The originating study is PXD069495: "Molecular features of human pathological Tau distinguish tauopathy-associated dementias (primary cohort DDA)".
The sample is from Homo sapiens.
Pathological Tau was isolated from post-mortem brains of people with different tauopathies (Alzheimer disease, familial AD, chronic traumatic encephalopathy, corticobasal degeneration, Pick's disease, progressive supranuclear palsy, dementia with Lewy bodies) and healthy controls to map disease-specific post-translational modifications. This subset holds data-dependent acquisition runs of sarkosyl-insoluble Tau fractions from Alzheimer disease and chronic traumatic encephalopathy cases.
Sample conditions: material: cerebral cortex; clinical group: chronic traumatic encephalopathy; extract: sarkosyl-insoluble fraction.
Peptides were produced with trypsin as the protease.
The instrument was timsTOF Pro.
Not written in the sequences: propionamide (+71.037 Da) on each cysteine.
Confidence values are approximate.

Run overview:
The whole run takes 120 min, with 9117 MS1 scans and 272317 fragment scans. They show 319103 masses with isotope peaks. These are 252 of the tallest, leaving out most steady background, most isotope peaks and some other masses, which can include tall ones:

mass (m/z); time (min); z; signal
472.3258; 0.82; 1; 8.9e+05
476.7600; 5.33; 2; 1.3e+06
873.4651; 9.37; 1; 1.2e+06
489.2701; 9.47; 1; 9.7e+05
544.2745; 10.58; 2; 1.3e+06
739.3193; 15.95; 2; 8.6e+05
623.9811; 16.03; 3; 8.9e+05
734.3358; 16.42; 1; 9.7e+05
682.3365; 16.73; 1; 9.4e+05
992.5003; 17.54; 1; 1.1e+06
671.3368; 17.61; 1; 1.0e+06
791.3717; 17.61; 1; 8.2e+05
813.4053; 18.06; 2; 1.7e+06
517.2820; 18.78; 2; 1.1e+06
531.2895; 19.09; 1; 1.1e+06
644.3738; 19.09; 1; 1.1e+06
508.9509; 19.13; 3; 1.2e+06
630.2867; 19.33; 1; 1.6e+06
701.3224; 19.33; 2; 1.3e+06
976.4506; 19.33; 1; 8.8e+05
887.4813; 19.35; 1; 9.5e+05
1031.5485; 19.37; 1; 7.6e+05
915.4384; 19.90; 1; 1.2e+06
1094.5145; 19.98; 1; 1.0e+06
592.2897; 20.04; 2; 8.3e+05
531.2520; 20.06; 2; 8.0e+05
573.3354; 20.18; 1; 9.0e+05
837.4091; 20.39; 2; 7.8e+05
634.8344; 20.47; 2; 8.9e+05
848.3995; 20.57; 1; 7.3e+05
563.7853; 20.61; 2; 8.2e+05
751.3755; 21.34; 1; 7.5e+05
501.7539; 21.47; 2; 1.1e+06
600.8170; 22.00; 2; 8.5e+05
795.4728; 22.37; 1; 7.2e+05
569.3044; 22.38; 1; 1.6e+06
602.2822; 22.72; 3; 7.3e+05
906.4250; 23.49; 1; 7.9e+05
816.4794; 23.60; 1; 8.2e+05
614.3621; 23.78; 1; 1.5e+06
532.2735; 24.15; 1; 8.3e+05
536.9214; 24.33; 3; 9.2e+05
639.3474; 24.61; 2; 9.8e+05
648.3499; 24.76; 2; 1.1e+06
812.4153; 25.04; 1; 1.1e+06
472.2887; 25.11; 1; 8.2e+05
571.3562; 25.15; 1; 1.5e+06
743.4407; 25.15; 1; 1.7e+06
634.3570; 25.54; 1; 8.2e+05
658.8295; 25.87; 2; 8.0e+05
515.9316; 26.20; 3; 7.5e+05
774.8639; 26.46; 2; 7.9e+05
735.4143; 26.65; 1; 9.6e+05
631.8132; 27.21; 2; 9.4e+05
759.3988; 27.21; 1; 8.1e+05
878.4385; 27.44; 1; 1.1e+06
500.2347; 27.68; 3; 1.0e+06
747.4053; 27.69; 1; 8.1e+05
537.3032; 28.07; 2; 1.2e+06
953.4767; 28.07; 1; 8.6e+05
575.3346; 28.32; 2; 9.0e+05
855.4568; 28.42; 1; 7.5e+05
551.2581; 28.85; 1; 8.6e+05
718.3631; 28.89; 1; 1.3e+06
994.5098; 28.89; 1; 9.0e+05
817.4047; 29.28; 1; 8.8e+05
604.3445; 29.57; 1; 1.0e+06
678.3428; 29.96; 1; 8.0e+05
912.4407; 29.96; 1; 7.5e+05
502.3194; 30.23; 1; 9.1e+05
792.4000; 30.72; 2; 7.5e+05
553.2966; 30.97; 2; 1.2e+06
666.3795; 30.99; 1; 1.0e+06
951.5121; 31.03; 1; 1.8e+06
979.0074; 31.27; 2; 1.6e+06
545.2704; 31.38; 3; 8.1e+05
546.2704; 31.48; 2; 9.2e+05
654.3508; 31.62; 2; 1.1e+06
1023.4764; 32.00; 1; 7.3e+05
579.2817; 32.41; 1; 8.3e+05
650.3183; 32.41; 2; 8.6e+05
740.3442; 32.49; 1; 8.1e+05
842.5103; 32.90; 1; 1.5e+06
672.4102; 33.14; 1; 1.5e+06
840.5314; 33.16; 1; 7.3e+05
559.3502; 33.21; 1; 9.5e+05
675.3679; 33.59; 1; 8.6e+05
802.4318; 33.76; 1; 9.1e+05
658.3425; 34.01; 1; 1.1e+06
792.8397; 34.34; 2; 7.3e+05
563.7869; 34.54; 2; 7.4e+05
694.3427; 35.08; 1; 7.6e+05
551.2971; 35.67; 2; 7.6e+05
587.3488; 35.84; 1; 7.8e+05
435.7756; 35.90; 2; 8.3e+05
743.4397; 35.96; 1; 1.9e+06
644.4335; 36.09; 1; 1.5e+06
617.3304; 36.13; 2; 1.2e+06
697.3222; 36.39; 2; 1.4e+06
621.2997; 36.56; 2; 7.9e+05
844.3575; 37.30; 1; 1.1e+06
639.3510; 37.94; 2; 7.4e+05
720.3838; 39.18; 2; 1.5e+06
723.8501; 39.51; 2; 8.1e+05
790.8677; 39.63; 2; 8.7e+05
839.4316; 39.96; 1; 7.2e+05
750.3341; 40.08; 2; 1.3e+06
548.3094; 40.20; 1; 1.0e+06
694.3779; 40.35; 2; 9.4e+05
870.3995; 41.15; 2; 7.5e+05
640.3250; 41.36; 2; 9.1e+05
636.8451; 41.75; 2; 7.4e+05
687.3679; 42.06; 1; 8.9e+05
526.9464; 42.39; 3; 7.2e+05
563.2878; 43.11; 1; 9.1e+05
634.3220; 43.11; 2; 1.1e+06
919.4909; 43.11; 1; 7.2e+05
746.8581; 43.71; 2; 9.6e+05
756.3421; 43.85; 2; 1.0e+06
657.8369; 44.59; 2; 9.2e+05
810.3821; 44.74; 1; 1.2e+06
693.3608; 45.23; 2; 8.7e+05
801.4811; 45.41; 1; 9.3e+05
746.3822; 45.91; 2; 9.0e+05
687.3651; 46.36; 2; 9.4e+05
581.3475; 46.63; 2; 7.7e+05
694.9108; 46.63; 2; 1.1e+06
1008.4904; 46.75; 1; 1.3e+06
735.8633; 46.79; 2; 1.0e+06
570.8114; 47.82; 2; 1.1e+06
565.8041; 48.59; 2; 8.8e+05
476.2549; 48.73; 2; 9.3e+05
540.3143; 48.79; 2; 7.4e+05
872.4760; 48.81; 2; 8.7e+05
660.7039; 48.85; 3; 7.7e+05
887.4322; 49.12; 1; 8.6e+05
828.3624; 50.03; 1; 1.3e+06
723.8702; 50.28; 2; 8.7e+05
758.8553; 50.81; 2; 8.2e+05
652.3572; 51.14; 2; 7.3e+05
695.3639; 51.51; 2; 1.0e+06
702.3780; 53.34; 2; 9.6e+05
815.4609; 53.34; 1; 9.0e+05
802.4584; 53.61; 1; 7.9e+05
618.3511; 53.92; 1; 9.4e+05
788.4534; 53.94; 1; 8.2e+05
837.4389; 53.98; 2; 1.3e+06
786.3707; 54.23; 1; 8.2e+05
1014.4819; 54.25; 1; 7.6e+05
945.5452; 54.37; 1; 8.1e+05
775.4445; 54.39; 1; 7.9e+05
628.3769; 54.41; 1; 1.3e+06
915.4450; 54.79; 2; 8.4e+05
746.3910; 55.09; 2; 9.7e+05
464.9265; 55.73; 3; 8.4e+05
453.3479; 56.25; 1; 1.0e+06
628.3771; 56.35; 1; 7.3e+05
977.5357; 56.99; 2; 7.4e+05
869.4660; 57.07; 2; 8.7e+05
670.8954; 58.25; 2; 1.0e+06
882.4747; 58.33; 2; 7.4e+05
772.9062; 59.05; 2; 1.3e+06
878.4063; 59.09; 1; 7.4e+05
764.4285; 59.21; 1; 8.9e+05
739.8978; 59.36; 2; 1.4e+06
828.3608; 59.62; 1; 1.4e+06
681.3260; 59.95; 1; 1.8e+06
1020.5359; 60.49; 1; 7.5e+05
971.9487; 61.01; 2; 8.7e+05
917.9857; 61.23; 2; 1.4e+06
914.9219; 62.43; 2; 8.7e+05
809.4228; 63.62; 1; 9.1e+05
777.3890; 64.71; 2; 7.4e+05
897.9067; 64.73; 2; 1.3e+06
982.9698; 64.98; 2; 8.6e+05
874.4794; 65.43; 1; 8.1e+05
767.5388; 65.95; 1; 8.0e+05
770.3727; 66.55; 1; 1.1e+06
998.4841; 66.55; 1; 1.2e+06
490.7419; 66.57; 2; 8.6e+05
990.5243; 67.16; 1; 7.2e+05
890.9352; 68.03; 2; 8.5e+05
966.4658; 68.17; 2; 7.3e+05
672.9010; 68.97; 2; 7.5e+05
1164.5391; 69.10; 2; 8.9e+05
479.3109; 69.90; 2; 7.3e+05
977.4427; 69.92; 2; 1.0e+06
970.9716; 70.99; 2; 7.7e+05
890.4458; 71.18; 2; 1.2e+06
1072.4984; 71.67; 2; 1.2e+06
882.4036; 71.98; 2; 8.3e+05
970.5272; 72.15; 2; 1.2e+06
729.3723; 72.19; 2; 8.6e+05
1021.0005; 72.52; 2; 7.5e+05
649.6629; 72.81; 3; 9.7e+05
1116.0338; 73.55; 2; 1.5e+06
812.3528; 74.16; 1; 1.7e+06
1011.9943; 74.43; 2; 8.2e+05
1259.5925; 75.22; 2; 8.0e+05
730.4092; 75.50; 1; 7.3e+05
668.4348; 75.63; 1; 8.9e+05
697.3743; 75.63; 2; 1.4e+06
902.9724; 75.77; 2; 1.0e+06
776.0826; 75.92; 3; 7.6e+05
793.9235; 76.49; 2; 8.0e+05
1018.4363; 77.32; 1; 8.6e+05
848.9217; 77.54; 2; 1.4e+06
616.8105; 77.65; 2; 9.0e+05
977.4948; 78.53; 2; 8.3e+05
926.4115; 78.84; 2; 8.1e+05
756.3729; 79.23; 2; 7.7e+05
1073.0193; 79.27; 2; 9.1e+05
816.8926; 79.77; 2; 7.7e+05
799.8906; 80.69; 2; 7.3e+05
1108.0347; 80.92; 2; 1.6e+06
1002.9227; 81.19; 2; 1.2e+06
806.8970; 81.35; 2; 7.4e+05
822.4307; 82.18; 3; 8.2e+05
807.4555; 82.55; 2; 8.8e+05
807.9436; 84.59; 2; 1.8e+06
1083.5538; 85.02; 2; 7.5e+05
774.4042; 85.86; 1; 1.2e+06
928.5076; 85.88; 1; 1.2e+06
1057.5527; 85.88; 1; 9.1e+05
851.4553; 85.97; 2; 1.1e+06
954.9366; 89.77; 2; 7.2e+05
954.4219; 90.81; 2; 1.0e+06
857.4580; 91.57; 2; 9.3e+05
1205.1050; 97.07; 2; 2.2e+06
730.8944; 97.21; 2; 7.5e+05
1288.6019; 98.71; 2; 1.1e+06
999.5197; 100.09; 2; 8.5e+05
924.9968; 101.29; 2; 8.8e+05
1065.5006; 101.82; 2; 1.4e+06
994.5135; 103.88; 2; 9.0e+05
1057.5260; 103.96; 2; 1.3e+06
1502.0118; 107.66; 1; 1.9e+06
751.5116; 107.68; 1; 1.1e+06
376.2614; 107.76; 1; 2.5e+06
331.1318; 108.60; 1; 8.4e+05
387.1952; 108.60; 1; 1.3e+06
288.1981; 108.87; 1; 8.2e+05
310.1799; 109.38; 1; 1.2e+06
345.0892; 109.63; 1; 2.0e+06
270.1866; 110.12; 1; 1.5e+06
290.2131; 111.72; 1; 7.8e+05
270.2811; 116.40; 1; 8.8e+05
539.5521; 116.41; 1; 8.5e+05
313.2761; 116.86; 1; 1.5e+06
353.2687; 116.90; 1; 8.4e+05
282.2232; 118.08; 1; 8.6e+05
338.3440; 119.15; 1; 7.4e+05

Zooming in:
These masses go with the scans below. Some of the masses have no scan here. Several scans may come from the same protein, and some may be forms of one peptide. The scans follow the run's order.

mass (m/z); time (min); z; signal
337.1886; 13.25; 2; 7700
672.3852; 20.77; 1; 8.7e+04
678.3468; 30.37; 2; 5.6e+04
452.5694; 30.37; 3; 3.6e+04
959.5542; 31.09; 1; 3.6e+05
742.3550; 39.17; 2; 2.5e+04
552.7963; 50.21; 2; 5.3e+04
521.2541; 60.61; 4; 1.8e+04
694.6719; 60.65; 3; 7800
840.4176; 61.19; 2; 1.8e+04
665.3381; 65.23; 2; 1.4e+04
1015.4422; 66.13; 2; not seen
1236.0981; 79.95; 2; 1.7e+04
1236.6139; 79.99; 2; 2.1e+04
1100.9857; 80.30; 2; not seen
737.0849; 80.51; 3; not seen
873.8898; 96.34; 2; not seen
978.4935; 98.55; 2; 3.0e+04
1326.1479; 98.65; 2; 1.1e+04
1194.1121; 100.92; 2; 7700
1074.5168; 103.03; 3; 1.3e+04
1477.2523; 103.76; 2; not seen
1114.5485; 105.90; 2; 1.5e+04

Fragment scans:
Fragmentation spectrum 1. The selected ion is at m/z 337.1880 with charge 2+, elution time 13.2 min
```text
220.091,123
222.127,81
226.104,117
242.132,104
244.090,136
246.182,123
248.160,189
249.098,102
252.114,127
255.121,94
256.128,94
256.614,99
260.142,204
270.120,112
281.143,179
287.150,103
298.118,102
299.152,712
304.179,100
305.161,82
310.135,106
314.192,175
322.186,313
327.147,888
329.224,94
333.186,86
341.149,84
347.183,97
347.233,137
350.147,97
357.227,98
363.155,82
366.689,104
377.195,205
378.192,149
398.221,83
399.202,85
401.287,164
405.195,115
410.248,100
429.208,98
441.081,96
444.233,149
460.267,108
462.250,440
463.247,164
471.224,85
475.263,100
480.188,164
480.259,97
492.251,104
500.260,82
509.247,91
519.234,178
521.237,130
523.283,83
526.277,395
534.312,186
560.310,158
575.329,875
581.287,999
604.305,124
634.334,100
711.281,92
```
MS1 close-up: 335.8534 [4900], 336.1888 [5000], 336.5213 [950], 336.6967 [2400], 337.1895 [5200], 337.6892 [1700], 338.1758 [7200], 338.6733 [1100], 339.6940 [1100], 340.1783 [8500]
Match: not identified

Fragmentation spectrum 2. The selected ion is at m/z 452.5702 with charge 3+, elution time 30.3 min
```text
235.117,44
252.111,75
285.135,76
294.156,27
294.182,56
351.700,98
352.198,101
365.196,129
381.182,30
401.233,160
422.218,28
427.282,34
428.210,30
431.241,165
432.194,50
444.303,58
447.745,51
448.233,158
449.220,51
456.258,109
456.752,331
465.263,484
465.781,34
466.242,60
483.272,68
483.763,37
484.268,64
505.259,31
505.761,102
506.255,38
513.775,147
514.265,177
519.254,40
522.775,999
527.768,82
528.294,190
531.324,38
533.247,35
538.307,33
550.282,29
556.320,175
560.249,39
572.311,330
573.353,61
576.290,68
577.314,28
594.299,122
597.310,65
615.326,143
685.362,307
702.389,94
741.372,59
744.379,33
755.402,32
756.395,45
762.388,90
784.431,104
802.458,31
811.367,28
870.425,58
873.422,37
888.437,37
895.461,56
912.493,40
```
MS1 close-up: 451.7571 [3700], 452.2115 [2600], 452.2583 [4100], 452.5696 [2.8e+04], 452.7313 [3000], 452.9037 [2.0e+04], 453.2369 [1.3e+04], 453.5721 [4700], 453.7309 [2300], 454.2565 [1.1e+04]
Match: NHLTQFSPHFK
ID confidence: 0.99
Labelled peaks: b2 at 252.11, y2 at 294.18, internal HLT at 352.20, b3 at 365.20, y3 at 431.24, b4-18 at 448.23, b4-17 at 449.22, b4 at 466.24, y4 at 528.29, b5-18 at 576.29, b5 at 594.30, y5-18 at 597.31, y5 at 615.33, b6 at 741.37, y6-18 at 744.38, y6 at 762.39, b7-17 at 811.37, y7-17 at 873.42

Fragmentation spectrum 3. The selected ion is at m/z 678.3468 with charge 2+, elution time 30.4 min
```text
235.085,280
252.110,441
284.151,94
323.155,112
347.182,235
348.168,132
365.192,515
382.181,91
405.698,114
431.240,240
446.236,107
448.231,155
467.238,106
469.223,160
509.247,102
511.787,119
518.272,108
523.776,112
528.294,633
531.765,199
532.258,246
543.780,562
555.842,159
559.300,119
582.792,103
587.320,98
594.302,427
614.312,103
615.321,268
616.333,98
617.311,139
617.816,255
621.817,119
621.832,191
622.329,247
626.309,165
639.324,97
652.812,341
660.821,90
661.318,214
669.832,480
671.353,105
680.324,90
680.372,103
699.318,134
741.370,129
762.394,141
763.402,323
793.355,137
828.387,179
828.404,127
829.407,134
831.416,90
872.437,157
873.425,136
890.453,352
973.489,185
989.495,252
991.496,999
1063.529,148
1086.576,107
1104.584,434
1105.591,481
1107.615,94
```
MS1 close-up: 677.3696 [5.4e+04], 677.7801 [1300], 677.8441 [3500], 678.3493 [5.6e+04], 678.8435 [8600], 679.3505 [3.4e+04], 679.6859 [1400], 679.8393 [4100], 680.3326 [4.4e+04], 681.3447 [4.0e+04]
Same neutral mass as scan 2, at another charge and at about the same time. The peaks in common include scan 2's b2, b3, b5, b6, y3, y4, y5 and y6.
Match: NHLTQFSPHFK
ID confidence: 0.99
Labelled peaks: b2-17 at 235.09, b2 at 252.11, b3-18 at 347.18, b3-17 at 348.17, b3 at 365.19, b7-18^2+ at 405.70, y3 at 431.24, b4-18 at 448.23, internal FSPH at 469.22, y4 at 528.29, b9^2+ at 531.77, b5 at 594.30, y5 at 615.32, precursor-17^2+ at 669.83, b6 at 741.37, y6 at 762.39, b7 at 828.40, b7 isotope at 829.41, y7-18 at 872.44, y7-17 at 873.43, y7 at 890.45, y8-18 at 973.49, y8 at 991.50, y9-18 at 1086.58, y9 at 1104.58, y9 isotope at 1105.59

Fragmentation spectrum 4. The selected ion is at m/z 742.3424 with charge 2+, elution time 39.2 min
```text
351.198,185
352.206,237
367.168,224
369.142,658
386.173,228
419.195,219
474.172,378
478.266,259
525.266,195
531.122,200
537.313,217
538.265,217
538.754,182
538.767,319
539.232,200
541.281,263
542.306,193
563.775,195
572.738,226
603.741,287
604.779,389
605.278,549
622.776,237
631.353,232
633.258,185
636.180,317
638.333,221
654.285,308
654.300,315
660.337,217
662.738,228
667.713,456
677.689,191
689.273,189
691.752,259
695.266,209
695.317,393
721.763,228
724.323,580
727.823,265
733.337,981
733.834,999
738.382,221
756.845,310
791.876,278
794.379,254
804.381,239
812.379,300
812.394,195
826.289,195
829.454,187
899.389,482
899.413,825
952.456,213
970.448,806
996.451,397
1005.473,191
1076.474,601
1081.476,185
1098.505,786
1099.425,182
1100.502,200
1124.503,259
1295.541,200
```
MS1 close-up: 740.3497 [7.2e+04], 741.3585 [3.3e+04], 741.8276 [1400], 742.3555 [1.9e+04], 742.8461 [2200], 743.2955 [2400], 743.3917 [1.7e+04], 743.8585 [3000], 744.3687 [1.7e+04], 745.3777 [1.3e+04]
Match: QEQQASCTWFGK
ID confidence: 0.99
Labelled peaks: y3 at 351.20, b3-17 at 369.14, b3 at 386.17, y10-18^2+ at 604.78, y10-17^2+ at 605.28, y5 at 638.33, b6-18 at 654.29, precursor-18^2+ at 733.34, precursor-17^2+ at 733.83, y6-18 at 794.38, y6 at 812.38, y7 at 899.41, y8 at 970.45, y9-17 at 1081.48, y9 at 1098.51

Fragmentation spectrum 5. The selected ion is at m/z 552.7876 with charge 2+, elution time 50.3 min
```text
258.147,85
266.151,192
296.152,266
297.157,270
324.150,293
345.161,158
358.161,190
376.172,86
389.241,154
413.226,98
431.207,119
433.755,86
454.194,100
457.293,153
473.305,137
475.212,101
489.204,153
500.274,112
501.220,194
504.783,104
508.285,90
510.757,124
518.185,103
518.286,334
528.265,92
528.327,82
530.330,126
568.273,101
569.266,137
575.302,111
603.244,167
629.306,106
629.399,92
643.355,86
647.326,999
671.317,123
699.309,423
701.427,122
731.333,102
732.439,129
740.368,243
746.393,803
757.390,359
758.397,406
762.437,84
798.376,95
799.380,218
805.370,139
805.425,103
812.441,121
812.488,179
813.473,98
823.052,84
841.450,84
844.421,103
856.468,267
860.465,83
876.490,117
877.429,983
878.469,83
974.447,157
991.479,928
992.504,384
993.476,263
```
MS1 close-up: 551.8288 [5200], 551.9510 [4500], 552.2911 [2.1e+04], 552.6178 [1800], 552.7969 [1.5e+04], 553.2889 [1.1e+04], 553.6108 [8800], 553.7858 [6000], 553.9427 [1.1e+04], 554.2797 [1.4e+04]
Match: INMVEELEK
ID confidence: 0.99
Labelled peaks: y2-18 at 258.15, internal NMV at 345.16, internal VEE at 358.16, y3 at 389.24, internal MVEE at 489.20, y4-18 at 500.27, internal EELE at 501.22, y4 at 518.29, y5 at 647.33, b6-17 at 699.31, y6 at 746.39, y7 at 877.43, y8-17 at 974.45, y8 at 991.48
Likely interfering peptide: HWPFMVVNDAGRPK, charge 3, m/z 551.95; its peaks: y4 at 457.29, y5 at 528.33, y6 at 643.36, b6 at 798.38, y8 at 856.47

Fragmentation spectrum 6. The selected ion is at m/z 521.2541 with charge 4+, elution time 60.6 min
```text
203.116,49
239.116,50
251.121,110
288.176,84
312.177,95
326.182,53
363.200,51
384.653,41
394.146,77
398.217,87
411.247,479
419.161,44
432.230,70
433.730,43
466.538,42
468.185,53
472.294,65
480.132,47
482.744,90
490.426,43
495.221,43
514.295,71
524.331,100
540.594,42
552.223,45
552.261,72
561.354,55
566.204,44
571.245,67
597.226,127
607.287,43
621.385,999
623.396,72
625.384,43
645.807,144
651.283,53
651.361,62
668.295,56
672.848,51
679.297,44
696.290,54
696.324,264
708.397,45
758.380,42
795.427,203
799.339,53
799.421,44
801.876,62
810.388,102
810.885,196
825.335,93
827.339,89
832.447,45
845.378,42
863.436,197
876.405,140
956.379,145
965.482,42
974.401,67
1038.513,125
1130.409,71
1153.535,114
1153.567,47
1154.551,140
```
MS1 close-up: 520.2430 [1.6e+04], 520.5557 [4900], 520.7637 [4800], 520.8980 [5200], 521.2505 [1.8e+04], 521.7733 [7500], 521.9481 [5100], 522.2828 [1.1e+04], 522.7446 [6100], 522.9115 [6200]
Match: ALFMDITHDNECPIVHR
ID confidence: 0.99
Labelled peaks: internal TH at 239.12, y2 at 312.18, internal FMD at 394.15, y6^2+ at 398.22, y3 at 411.25, internal THDN at 468.19, y4 at 524.33, y13^3+ at 540.59, b10-17^2+ at 571.25, y5 at 621.39, y10^2+ at 645.81, y11^2+ at 696.32, y6 at 795.43, y13-17^2+ at 801.88, y13^2+ at 810.39, y13^2+ isotope at 810.89, y8 at 1038.51, y9 at 1153.54

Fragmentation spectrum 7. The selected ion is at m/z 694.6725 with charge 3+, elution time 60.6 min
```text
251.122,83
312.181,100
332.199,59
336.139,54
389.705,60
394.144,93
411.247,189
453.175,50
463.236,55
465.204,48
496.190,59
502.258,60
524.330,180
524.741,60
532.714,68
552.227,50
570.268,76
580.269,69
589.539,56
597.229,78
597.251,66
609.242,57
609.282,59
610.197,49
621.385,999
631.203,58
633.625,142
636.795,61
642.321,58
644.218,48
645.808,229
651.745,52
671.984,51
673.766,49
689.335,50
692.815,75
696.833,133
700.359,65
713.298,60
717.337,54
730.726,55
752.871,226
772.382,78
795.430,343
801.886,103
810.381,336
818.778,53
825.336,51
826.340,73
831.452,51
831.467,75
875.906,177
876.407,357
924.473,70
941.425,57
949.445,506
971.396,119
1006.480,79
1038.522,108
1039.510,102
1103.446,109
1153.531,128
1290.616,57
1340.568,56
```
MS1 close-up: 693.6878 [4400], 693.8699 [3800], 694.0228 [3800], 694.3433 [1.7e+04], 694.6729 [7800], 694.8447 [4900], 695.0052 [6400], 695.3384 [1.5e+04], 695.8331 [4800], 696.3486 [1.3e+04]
The same neutral mass as scan 6, in a different charge state and at about the same time. Recurring here: scan 6's y3, y4, y5, y6, y8, y9, y10^2+ and y13^2+.
Match: ALFMDITHDNECPIVHR
ID confidence: 0.99
Labelled peaks: y2 at 312.18, b3 at 332.20, y6-17^2+ at 389.71, internal FMD at 394.14, y3 at 411.25, b4 at 463.24, y4 at 524.33, y5 at 621.39, y10-18^2+ at 636.80, y10^2+ at 645.81, y12^2+ at 752.87, y6 at 795.43, y13-17^2+ at 801.89, y13^2+ at 810.38, y14^2+ at 875.91, y14^2+ isotope at 876.41, y7 at 924.47, y15^2+ at 949.45, y8 at 1038.52, y9 at 1153.53, y10 at 1290.62

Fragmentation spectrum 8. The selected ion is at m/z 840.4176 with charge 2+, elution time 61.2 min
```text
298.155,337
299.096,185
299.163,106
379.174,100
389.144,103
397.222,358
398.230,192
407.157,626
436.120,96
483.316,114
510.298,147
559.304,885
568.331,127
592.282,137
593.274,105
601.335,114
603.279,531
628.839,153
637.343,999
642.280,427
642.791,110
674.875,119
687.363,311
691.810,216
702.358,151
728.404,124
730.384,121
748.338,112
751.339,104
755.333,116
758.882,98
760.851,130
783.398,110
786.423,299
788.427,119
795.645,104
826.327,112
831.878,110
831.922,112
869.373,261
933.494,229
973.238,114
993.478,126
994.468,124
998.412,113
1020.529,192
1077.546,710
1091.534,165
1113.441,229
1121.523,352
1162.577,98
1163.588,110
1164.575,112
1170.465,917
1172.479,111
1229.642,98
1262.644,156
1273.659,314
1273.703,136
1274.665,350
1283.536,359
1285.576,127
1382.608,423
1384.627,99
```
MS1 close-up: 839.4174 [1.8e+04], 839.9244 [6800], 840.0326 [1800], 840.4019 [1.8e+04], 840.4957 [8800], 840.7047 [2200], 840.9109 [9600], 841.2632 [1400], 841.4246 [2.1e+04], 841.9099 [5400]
Match: YGGEPVGSFVQPCLR
ID confidence: 0.99
Labelled peaks: b4-18 at 389.14, b4 at 407.16, y4 at 559.30, b6 at 603.28, y11^2+ at 637.34, b7-18 at 642.28, y5 at 687.36, y13^2+ at 730.38, y14^2+ at 758.88, y6 at 786.42, y7 at 933.49, b10 at 993.48, y8 at 1020.53, y9 at 1077.55, b11 at 1121.52, y11 at 1273.66, y11 isotope at 1274.67

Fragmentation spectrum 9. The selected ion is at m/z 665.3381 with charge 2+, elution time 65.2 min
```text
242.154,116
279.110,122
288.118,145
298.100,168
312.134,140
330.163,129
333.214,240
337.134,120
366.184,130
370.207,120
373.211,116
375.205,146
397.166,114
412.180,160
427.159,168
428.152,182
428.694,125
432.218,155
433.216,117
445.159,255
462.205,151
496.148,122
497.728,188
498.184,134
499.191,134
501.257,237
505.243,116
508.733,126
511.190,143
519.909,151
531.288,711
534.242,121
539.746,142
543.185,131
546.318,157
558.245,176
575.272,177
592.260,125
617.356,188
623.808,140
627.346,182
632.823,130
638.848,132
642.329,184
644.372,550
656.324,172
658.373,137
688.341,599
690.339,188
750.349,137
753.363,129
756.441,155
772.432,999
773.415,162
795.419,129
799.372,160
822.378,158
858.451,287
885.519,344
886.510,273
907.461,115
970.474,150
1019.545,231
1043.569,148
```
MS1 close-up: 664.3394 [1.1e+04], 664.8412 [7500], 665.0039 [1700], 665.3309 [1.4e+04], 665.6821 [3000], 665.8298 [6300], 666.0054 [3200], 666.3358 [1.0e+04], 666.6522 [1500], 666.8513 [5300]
Match: [Acetyl]-ADSELQLVEQR
ID confidence: 0.99
Labelled peaks: a3 at 288.12, b3-18 at 298.10, internal SEL at 330.16, y3 at 432.22, b4 at 445.16, y4 at 531.29, b5 at 558.25, y5-17 at 627.35, y5 at 644.37, precursor-18^2+ at 656.32, y6 at 772.43, b7 at 799.37, y7 at 885.52

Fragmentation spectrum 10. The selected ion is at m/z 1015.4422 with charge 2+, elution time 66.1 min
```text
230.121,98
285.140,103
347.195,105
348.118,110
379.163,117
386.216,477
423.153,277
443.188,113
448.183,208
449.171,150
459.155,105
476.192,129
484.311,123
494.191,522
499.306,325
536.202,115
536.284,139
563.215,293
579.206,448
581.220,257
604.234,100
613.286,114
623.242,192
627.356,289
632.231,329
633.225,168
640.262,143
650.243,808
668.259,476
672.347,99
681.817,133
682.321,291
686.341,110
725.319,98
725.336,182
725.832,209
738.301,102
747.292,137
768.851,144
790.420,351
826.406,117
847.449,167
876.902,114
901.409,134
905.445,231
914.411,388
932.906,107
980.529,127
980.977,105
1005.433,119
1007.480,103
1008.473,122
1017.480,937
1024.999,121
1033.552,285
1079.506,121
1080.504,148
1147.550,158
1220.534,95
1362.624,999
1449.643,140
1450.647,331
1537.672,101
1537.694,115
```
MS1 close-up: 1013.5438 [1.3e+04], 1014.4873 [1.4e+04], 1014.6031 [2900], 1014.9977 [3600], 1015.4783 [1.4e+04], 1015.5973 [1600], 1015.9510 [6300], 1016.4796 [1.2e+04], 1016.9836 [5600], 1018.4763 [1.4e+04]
Match: DSYGASSPWCDYQLRPN
ID confidence: 0.98
Labelled peaks: b3-18 at 348.12, internal SYGA at 379.16, y3 at 386.22, b4 at 423.15, b5 at 494.19, y4 at 499.31, b6-18 at 563.22, b6 at 581.22, y5 at 627.36, a7 at 640.26, b7-18 at 650.24, b7 at 668.26, y10^2+ at 681.82, y11^2+ at 725.34, y11^2+ isotope at 725.83, b8-18 at 747.29, y12^2+ at 768.85, y6 at 790.42, y7 at 905.45, y15^2+ at 914.41, y8 at 1079.51, y8 isotope at 1080.50, y10 at 1362.62, y11 at 1449.64

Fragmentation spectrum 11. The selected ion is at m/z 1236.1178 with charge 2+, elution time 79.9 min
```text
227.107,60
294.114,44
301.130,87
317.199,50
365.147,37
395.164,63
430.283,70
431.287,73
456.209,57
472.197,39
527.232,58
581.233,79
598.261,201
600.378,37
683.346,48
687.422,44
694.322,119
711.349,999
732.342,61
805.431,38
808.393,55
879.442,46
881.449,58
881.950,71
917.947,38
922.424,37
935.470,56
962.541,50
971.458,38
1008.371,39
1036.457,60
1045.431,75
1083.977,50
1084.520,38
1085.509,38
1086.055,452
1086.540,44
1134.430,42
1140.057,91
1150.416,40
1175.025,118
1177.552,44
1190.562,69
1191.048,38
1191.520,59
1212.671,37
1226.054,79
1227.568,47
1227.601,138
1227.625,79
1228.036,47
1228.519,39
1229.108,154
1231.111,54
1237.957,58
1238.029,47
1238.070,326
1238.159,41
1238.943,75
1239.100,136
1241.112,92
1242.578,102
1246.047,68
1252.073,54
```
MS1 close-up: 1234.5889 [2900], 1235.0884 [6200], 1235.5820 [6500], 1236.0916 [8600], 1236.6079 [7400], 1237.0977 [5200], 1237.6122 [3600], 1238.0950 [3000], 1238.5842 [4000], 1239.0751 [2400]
Match: WNPEALPSNTGEVNFQSGIIAAR
ID confidence: 0.90
Labelled peaks: b2 at 301.13, y3 at 317.20, y4 at 430.28, b4 at 527.23, b5-17 at 581.23, b5 at 598.26, y6 at 600.38, y7 at 687.42, b6-17 at 694.32, b6 at 711.35, b7 at 808.39, y9 at 962.54, y21^2+ at 1086.06, precursor-17^2+ at 1227.60

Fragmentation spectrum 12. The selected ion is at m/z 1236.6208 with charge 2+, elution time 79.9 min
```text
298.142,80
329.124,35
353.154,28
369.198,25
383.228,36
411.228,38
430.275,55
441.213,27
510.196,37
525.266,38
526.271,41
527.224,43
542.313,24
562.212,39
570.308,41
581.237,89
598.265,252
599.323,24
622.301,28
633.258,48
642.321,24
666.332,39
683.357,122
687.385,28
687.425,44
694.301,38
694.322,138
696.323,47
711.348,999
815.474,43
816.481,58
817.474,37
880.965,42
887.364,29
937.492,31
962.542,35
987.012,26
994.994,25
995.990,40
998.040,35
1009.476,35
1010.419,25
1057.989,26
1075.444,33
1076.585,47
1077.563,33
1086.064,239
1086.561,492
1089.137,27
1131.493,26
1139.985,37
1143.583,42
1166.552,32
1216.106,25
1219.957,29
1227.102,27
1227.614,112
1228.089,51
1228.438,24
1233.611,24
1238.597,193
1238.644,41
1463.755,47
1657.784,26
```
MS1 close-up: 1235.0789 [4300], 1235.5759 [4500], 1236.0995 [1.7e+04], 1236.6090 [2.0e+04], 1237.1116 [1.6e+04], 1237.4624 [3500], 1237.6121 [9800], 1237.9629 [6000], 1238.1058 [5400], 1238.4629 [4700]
Match: WNPEALPSNTGEVNFQSGIIAAR selected as M+1
ID confidence: 0.75
Alternative assignments: WNPEALPSNTGEVN[Deamidated]FQSGIIAAR [0.10]
The extra dalton could be deamidation or an isotope peak.
Labelled peaks for the first candidate: internal PEA at 298.14, internal PEAL at 411.23, y4 at 430.28, b4-17 at 510.20, b4 at 527.22, b5-17 at 581.24, b5 at 598.27, a6 at 683.36, y7 at 687.43, b6-17 at 694.32, b6 at 711.35, y8 at 815.47, y8 isotope at 816.48, y17^2+ at 880.97, y18^2+ at 937.49, y9 at 962.54, b9 at 1009.48, y10 at 1076.59, y21-17^2+ at 1077.56, y21^2+ at 1086.06, y21^2+ isotope at 1086.56, precursor-18^2+ at 1227.10, precursor-17^2+ at 1227.61

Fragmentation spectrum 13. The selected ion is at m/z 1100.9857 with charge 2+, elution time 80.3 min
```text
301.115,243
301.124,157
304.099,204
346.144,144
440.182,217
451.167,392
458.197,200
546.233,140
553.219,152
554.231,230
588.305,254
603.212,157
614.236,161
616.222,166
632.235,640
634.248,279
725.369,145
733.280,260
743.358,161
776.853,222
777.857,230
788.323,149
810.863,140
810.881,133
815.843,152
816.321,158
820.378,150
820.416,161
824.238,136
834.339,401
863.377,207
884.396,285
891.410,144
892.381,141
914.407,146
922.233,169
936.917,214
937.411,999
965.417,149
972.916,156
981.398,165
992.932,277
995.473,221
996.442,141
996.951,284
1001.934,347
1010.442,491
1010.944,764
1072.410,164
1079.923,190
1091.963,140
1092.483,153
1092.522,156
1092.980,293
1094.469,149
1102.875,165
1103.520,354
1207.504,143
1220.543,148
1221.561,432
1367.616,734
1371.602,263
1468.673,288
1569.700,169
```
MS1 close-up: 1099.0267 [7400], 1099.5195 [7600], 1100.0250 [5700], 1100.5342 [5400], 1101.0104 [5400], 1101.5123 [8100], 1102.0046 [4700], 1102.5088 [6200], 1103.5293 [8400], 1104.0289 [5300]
Match: NEGIDLTHNPEFTTCEFY
ID confidence: 0.99
Labelled peaks: b3 at 301.12, y3-18 at 440.18, internal CEF at 451.17, y3 at 458.20, y4-18 at 614.24, y4 at 632.24, y5 at 733.28, b7 at 743.36, b14-17^2+ at 776.85, y6-18 at 816.32, y6 at 834.34, b8-17 at 863.38, b16^2+ at 936.92, y7 at 981.40, b17-17^2+ at 1001.93, b17^2+ at 1010.44, b17^2+ isotope at 1010.94, precursor-18^2+ at 1091.96, precursor-17^2+ at 1092.48, precursor-17^2+ isotope at 1092.98, y9 at 1207.50, b11 at 1220.54, b12 at 1367.62, b13 at 1468.67, b14 at 1569.70

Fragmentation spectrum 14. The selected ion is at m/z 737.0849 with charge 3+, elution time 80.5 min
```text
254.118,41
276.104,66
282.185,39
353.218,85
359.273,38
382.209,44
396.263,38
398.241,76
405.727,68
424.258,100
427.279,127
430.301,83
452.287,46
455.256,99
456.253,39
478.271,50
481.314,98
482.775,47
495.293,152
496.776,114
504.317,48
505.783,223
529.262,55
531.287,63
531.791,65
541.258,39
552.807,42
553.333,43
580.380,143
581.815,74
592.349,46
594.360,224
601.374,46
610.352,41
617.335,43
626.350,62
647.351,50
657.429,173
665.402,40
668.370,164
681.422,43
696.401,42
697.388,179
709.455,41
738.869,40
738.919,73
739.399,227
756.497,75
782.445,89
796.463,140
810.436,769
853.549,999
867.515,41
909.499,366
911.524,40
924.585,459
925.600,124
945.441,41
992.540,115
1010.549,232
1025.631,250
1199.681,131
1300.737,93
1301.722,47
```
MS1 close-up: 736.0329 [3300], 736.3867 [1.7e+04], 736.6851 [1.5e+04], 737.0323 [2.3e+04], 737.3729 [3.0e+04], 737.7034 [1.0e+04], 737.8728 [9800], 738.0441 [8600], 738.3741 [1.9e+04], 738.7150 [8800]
Match: [Acetyl]-ASEKPLAAVTCTAPVNIAVIK
ID confidence: 0.99
Labelled peaks: internal TC at 276.10, internal PLAA at 353.22, internal APVN at 382.21, internal VNIA at 398.24, b8^2+ at 405.73, internal PVNI at 424.26, y8^2+ at 427.28, y4 at 430.30, internal PLAAV at 452.29, b9^2+ at 455.26, internal PVNIA at 495.29, b10-18^2+ at 496.78, y10-18^2+ at 504.32, b10^2+ at 505.78, internal PLAAVT at 553.33, internal PVNIAV at 594.36, y6 at 657.43, b6 at 668.37, b7 at 739.40, y7 at 756.50, a8 at 782.45, b8 at 810.44, y8 at 853.55, y17-18^2+ at 867.52, b9 at 909.50, y9 at 924.59, b10-18 at 992.54, b10 at 1010.55, y10 at 1025.63, y11 at 1199.68, y12 at 1300.74

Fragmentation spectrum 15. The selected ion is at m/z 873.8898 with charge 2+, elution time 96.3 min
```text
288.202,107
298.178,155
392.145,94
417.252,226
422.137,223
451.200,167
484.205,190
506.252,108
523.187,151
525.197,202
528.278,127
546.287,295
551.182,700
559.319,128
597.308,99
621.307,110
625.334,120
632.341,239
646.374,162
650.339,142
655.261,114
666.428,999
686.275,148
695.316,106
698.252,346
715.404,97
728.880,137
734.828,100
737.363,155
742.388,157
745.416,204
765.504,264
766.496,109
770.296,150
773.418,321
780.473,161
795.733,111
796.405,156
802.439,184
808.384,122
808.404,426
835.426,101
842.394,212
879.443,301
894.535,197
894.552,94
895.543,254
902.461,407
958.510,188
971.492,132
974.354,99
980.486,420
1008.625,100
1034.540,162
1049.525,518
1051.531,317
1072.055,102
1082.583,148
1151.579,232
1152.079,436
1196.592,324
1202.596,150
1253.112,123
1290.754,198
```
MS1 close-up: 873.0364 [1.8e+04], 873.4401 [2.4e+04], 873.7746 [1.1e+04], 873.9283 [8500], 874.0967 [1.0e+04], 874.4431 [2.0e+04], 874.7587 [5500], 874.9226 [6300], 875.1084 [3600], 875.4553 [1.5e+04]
Match: [Formyl]-FMDEFFEQVEEIR
ID confidence: 0.90
Labelled peaks: y2 at 288.20, internal DEF at 392.15, y3 at 417.25, b3 at 422.14, a4 at 523.19, y4-18 at 528.28, y4 at 546.29, b4 at 551.18, b5 at 698.25, y6 at 773.42, y7 at 902.46, b7 at 974.35, y8 at 1049.53, y9 at 1196.59

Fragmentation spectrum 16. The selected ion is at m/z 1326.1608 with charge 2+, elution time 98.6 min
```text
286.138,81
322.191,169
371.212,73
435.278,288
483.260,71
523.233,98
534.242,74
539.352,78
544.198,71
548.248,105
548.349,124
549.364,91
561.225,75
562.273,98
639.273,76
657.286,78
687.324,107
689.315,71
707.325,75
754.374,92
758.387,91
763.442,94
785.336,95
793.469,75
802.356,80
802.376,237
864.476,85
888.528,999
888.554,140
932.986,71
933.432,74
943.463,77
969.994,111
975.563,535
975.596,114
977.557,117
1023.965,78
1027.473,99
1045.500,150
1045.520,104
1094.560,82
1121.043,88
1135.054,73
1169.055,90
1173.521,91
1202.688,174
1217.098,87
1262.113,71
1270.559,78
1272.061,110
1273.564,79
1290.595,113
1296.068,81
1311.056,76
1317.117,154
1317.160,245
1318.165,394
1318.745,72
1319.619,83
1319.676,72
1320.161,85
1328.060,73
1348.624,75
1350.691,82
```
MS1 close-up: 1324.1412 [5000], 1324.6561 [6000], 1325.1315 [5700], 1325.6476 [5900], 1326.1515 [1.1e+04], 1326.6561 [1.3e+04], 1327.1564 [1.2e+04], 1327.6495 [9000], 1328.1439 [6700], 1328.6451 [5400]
Match: GPNEYIQEIEFENLSPGSVIIFR
ID confidence: 0.90
Labelled peaks: y2 at 322.19, y3 at 435.28, b5-17 at 544.20, y4 at 548.35, b5 at 561.23, b6-17 at 657.29, b7-17 at 785.34, b7 at 802.38, y8 at 888.53, y9 at 975.56, b9-17 at 1027.47, b10 at 1173.52, y11 at 1202.69, precursor-18^2+ at 1317.16

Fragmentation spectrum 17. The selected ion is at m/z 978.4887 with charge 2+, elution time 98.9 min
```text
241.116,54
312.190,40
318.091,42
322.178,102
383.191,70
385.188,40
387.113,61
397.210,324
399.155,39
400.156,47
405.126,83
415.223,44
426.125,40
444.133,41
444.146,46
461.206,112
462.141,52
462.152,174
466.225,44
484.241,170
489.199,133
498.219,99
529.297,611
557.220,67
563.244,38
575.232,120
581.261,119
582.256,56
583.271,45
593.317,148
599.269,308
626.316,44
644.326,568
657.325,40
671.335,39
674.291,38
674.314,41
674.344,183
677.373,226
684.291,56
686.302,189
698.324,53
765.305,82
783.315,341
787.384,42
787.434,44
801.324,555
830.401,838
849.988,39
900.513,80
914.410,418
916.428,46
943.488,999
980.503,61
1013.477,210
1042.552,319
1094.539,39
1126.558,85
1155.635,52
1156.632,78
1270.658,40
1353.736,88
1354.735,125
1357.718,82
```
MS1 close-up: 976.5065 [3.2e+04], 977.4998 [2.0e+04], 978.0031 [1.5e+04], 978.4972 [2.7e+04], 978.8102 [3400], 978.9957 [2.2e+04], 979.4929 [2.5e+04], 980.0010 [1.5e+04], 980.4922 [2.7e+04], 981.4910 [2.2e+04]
Match: NRSCAAELPLVPCNQAK
ID confidence: 0.85
Labelled peaks: b6 at 674.31, y12^2+ at 677.37, b8 at 916.43, y8 at 943.49, b9 at 1013.48, b10 at 1126.56, y12 at 1353.74, y12 isotope at 1354.74

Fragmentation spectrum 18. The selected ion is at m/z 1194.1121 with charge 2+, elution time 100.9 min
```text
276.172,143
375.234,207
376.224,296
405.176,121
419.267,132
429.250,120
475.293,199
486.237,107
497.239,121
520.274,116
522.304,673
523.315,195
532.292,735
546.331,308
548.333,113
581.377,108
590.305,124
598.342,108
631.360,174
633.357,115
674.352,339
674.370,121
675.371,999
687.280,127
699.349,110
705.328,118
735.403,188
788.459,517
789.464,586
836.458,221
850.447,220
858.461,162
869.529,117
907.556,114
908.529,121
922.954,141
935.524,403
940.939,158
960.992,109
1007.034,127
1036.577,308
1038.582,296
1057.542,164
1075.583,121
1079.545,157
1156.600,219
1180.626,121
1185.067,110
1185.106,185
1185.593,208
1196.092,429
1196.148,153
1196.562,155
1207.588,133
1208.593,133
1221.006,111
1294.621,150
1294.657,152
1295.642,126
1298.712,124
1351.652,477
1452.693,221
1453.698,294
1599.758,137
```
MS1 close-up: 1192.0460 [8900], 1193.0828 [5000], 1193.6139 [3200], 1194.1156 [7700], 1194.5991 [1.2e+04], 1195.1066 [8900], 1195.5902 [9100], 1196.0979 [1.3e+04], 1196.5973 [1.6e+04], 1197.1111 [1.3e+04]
Match: LYVVAELFTGSEDLDNVFVTR
ID confidence: 0.99
Labelled peaks: y3 at 375.23, b3 at 376.22, b4 at 475.29, y4 at 522.30, b5 at 546.33, b6 at 675.37, y6 at 735.40, b7 at 788.46, y7 at 850.45, b8 at 935.52, b9 at 1036.58, b10-18 at 1075.58, b11 at 1180.63, precursor-18^2+ at 1185.11, precursor-17^2+ at 1185.59, y10 at 1207.59, y10 isotope at 1208.59, y11 at 1294.62, y12 at 1351.65, y13 at 1452.69, y13 isotope at 1453.70, y14 at 1599.76

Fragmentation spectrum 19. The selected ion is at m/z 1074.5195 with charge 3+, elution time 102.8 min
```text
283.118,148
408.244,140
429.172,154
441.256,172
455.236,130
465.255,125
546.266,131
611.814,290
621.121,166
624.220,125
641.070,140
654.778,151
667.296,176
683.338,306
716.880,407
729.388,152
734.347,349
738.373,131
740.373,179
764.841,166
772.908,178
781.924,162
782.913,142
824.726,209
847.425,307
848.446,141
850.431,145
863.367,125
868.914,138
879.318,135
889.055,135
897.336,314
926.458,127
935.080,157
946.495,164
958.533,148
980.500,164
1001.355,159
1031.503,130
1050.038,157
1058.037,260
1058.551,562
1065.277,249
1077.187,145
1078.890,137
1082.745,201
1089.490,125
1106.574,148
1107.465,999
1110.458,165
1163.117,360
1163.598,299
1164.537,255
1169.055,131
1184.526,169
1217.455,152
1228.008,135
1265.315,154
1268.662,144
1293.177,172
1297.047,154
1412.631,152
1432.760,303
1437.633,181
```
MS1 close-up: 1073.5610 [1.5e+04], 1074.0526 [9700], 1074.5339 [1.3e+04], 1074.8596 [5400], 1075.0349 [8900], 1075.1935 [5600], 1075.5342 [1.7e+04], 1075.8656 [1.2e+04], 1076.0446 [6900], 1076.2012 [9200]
Match: M[Oxidation]YPTDDSAPLPAGTLDQPLFEVIQEAMQK
ID confidence: 0.90
Labelled peaks: y10^2+ at 611.81, y12^2+ at 716.88, y6 at 734.35, y7 at 847.43, b8-18 at 879.32, b8 at 897.34, y8 at 946.50, y19^2+ at 1058.04, b10 at 1107.47, y21^2+ at 1163.12, y12 at 1432.76

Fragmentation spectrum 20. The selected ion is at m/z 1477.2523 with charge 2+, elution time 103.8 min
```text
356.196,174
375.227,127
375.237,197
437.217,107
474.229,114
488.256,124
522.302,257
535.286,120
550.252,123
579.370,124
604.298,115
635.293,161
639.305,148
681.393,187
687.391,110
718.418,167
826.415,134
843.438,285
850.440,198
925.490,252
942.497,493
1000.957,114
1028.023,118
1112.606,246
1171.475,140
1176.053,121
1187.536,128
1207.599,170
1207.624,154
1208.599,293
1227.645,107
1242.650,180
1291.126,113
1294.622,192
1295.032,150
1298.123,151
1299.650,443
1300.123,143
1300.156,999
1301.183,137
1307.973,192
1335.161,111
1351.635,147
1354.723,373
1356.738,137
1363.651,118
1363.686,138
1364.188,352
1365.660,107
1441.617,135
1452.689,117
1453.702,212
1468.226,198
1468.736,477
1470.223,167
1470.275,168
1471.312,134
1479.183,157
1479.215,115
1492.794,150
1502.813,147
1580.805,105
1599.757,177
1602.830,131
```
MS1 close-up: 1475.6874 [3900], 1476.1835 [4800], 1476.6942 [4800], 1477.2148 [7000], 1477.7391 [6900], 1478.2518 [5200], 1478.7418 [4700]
Relative to scan 18, this peptide measures about 566.28 Da heavier. Recurring here: that scan's y3, y4, y7, y10, y11, y12, y13 and y14. Shifted by that mass: that scan's b3 to 942.50 (b8 here), b5 to 1112.61 (b10 here), b7 to 1354.72 (b12 here), b9 to 1602.83 (b14 here).
Match: NLQPNLYVVAELFTGSEDLDNVFVTR
ID confidence: 0.99
Labelled peaks: b3 at 356.20, y3 at 375.24, y4 at 522.30, b5-17 at 550.25, b7-17 at 826.42, b7 at 843.44, y7 at 850.44, b8-17 at 925.49, b8 at 942.50, b10 at 1112.61, y10 at 1207.60, y23-17^2+ at 1291.13, y11 at 1294.62, y23^2+ at 1299.65, y23^2+ isotope at 1300.16, y12 at 1351.64, b12 at 1354.72, y24^2+ at 1363.69, y24^2+ isotope at 1364.19, y13 at 1452.69, precursor-18^2+ at 1468.23, precursor-17^2+ at 1468.74, y14 at 1599.76, b14 at 1602.83

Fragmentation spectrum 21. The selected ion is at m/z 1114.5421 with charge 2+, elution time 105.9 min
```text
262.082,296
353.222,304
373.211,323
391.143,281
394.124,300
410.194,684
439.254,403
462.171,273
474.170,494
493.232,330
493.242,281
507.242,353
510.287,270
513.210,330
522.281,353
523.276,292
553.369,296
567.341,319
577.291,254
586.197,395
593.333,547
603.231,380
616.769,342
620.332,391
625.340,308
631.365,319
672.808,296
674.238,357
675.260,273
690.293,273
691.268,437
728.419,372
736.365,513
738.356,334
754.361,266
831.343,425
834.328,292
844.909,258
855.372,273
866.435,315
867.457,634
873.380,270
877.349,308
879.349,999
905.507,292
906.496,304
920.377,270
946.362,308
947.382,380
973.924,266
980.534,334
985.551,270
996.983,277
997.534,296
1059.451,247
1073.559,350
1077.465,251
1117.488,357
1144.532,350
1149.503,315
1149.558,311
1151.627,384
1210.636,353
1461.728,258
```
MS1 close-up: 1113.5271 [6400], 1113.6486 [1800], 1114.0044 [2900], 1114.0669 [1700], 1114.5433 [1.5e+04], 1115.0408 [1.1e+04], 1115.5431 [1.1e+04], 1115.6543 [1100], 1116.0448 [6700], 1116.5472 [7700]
Match: SCETQAWSIATILETLYDL
ID confidence: 0.90
Labelled peaks: b2 at 262.08, y3 at 410.19, b4-18 at 474.17, y4 at 523.28, b6-17 at 674.24, b6 at 691.27, y7 at 866.44, b7 at 877.35, b8-18 at 946.36, b9-18 at 1059.45, b9 at 1077.47, y10 at 1151.63

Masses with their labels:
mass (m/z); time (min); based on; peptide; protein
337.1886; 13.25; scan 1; no label; -
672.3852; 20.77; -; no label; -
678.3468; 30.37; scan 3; NHLTQFSPHFK; AGL
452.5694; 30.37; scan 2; NHLTQFSPHFK; AGL
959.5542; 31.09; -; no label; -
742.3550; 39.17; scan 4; QEQQASCTWFGK; CASK
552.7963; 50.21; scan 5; INMVEELEK; KARS1
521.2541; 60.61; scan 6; ALFMDITHDNECPIVHR; AGL
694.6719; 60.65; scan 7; ALFMDITHDNECPIVHR; AGL
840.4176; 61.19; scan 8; YGGEPVGSFVQPCLR; AGL
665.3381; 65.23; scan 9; [Acetyl]-ADSELQLVEQR; APRT
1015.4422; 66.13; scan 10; DSYGASSPWCDYQLRPN; AGL
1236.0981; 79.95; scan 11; WNPEALPSNTGEVNFQSGIIAAR; AGL
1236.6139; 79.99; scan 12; WNPEALPSNTGEVNFQSGIIAAR selected as M+1 (uncertain); AGL
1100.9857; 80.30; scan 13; NEGIDLTHNPEFTTCEFY; KARS1
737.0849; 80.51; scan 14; [Acetyl]-ASEKPLAAVTCTAPVNIAVIK; MVD
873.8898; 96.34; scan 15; [Formyl]-FMDEFFEQVEEIR; STX1B (or a close relative)
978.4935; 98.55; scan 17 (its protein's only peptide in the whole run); NRSCAAELPLVPCNQAK; CALHM6 (rests on one peptide)
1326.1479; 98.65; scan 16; GPNEYIQEIEFENLSPGSVIIFR; AGL
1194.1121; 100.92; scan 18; LYVVAELFTGSEDLDNVFVTR; AGL
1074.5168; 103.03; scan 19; M[Oxidation]YPTDDSAPLPAGTLDQPLFEVIQEAMQK; AGL
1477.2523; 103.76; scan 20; NLQPNLYVVAELFTGSEDLDNVFVTR; AGL
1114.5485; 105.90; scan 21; SCETQAWSIATILETLYDL; AGL

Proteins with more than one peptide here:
- Scans 2, 3, 6, 7, 8, 10, 11, 12, 16, 18, 19, 20 and 21: 10 peptides of Glycogen debranching enzyme (AGL, P35573). These scans cover residues 545-570, 596-610, 619-635, 680-702, 827-849, 865-875, 1182-1210, 1364-1380 and 1514-1532 of its 1532 residues.
- Scans 5 and 13: 2 peptides of Lysine--tRNA ligase (KARS1, Q15046). These scans cover residues 324-341 and 394-402 of its 597 residues.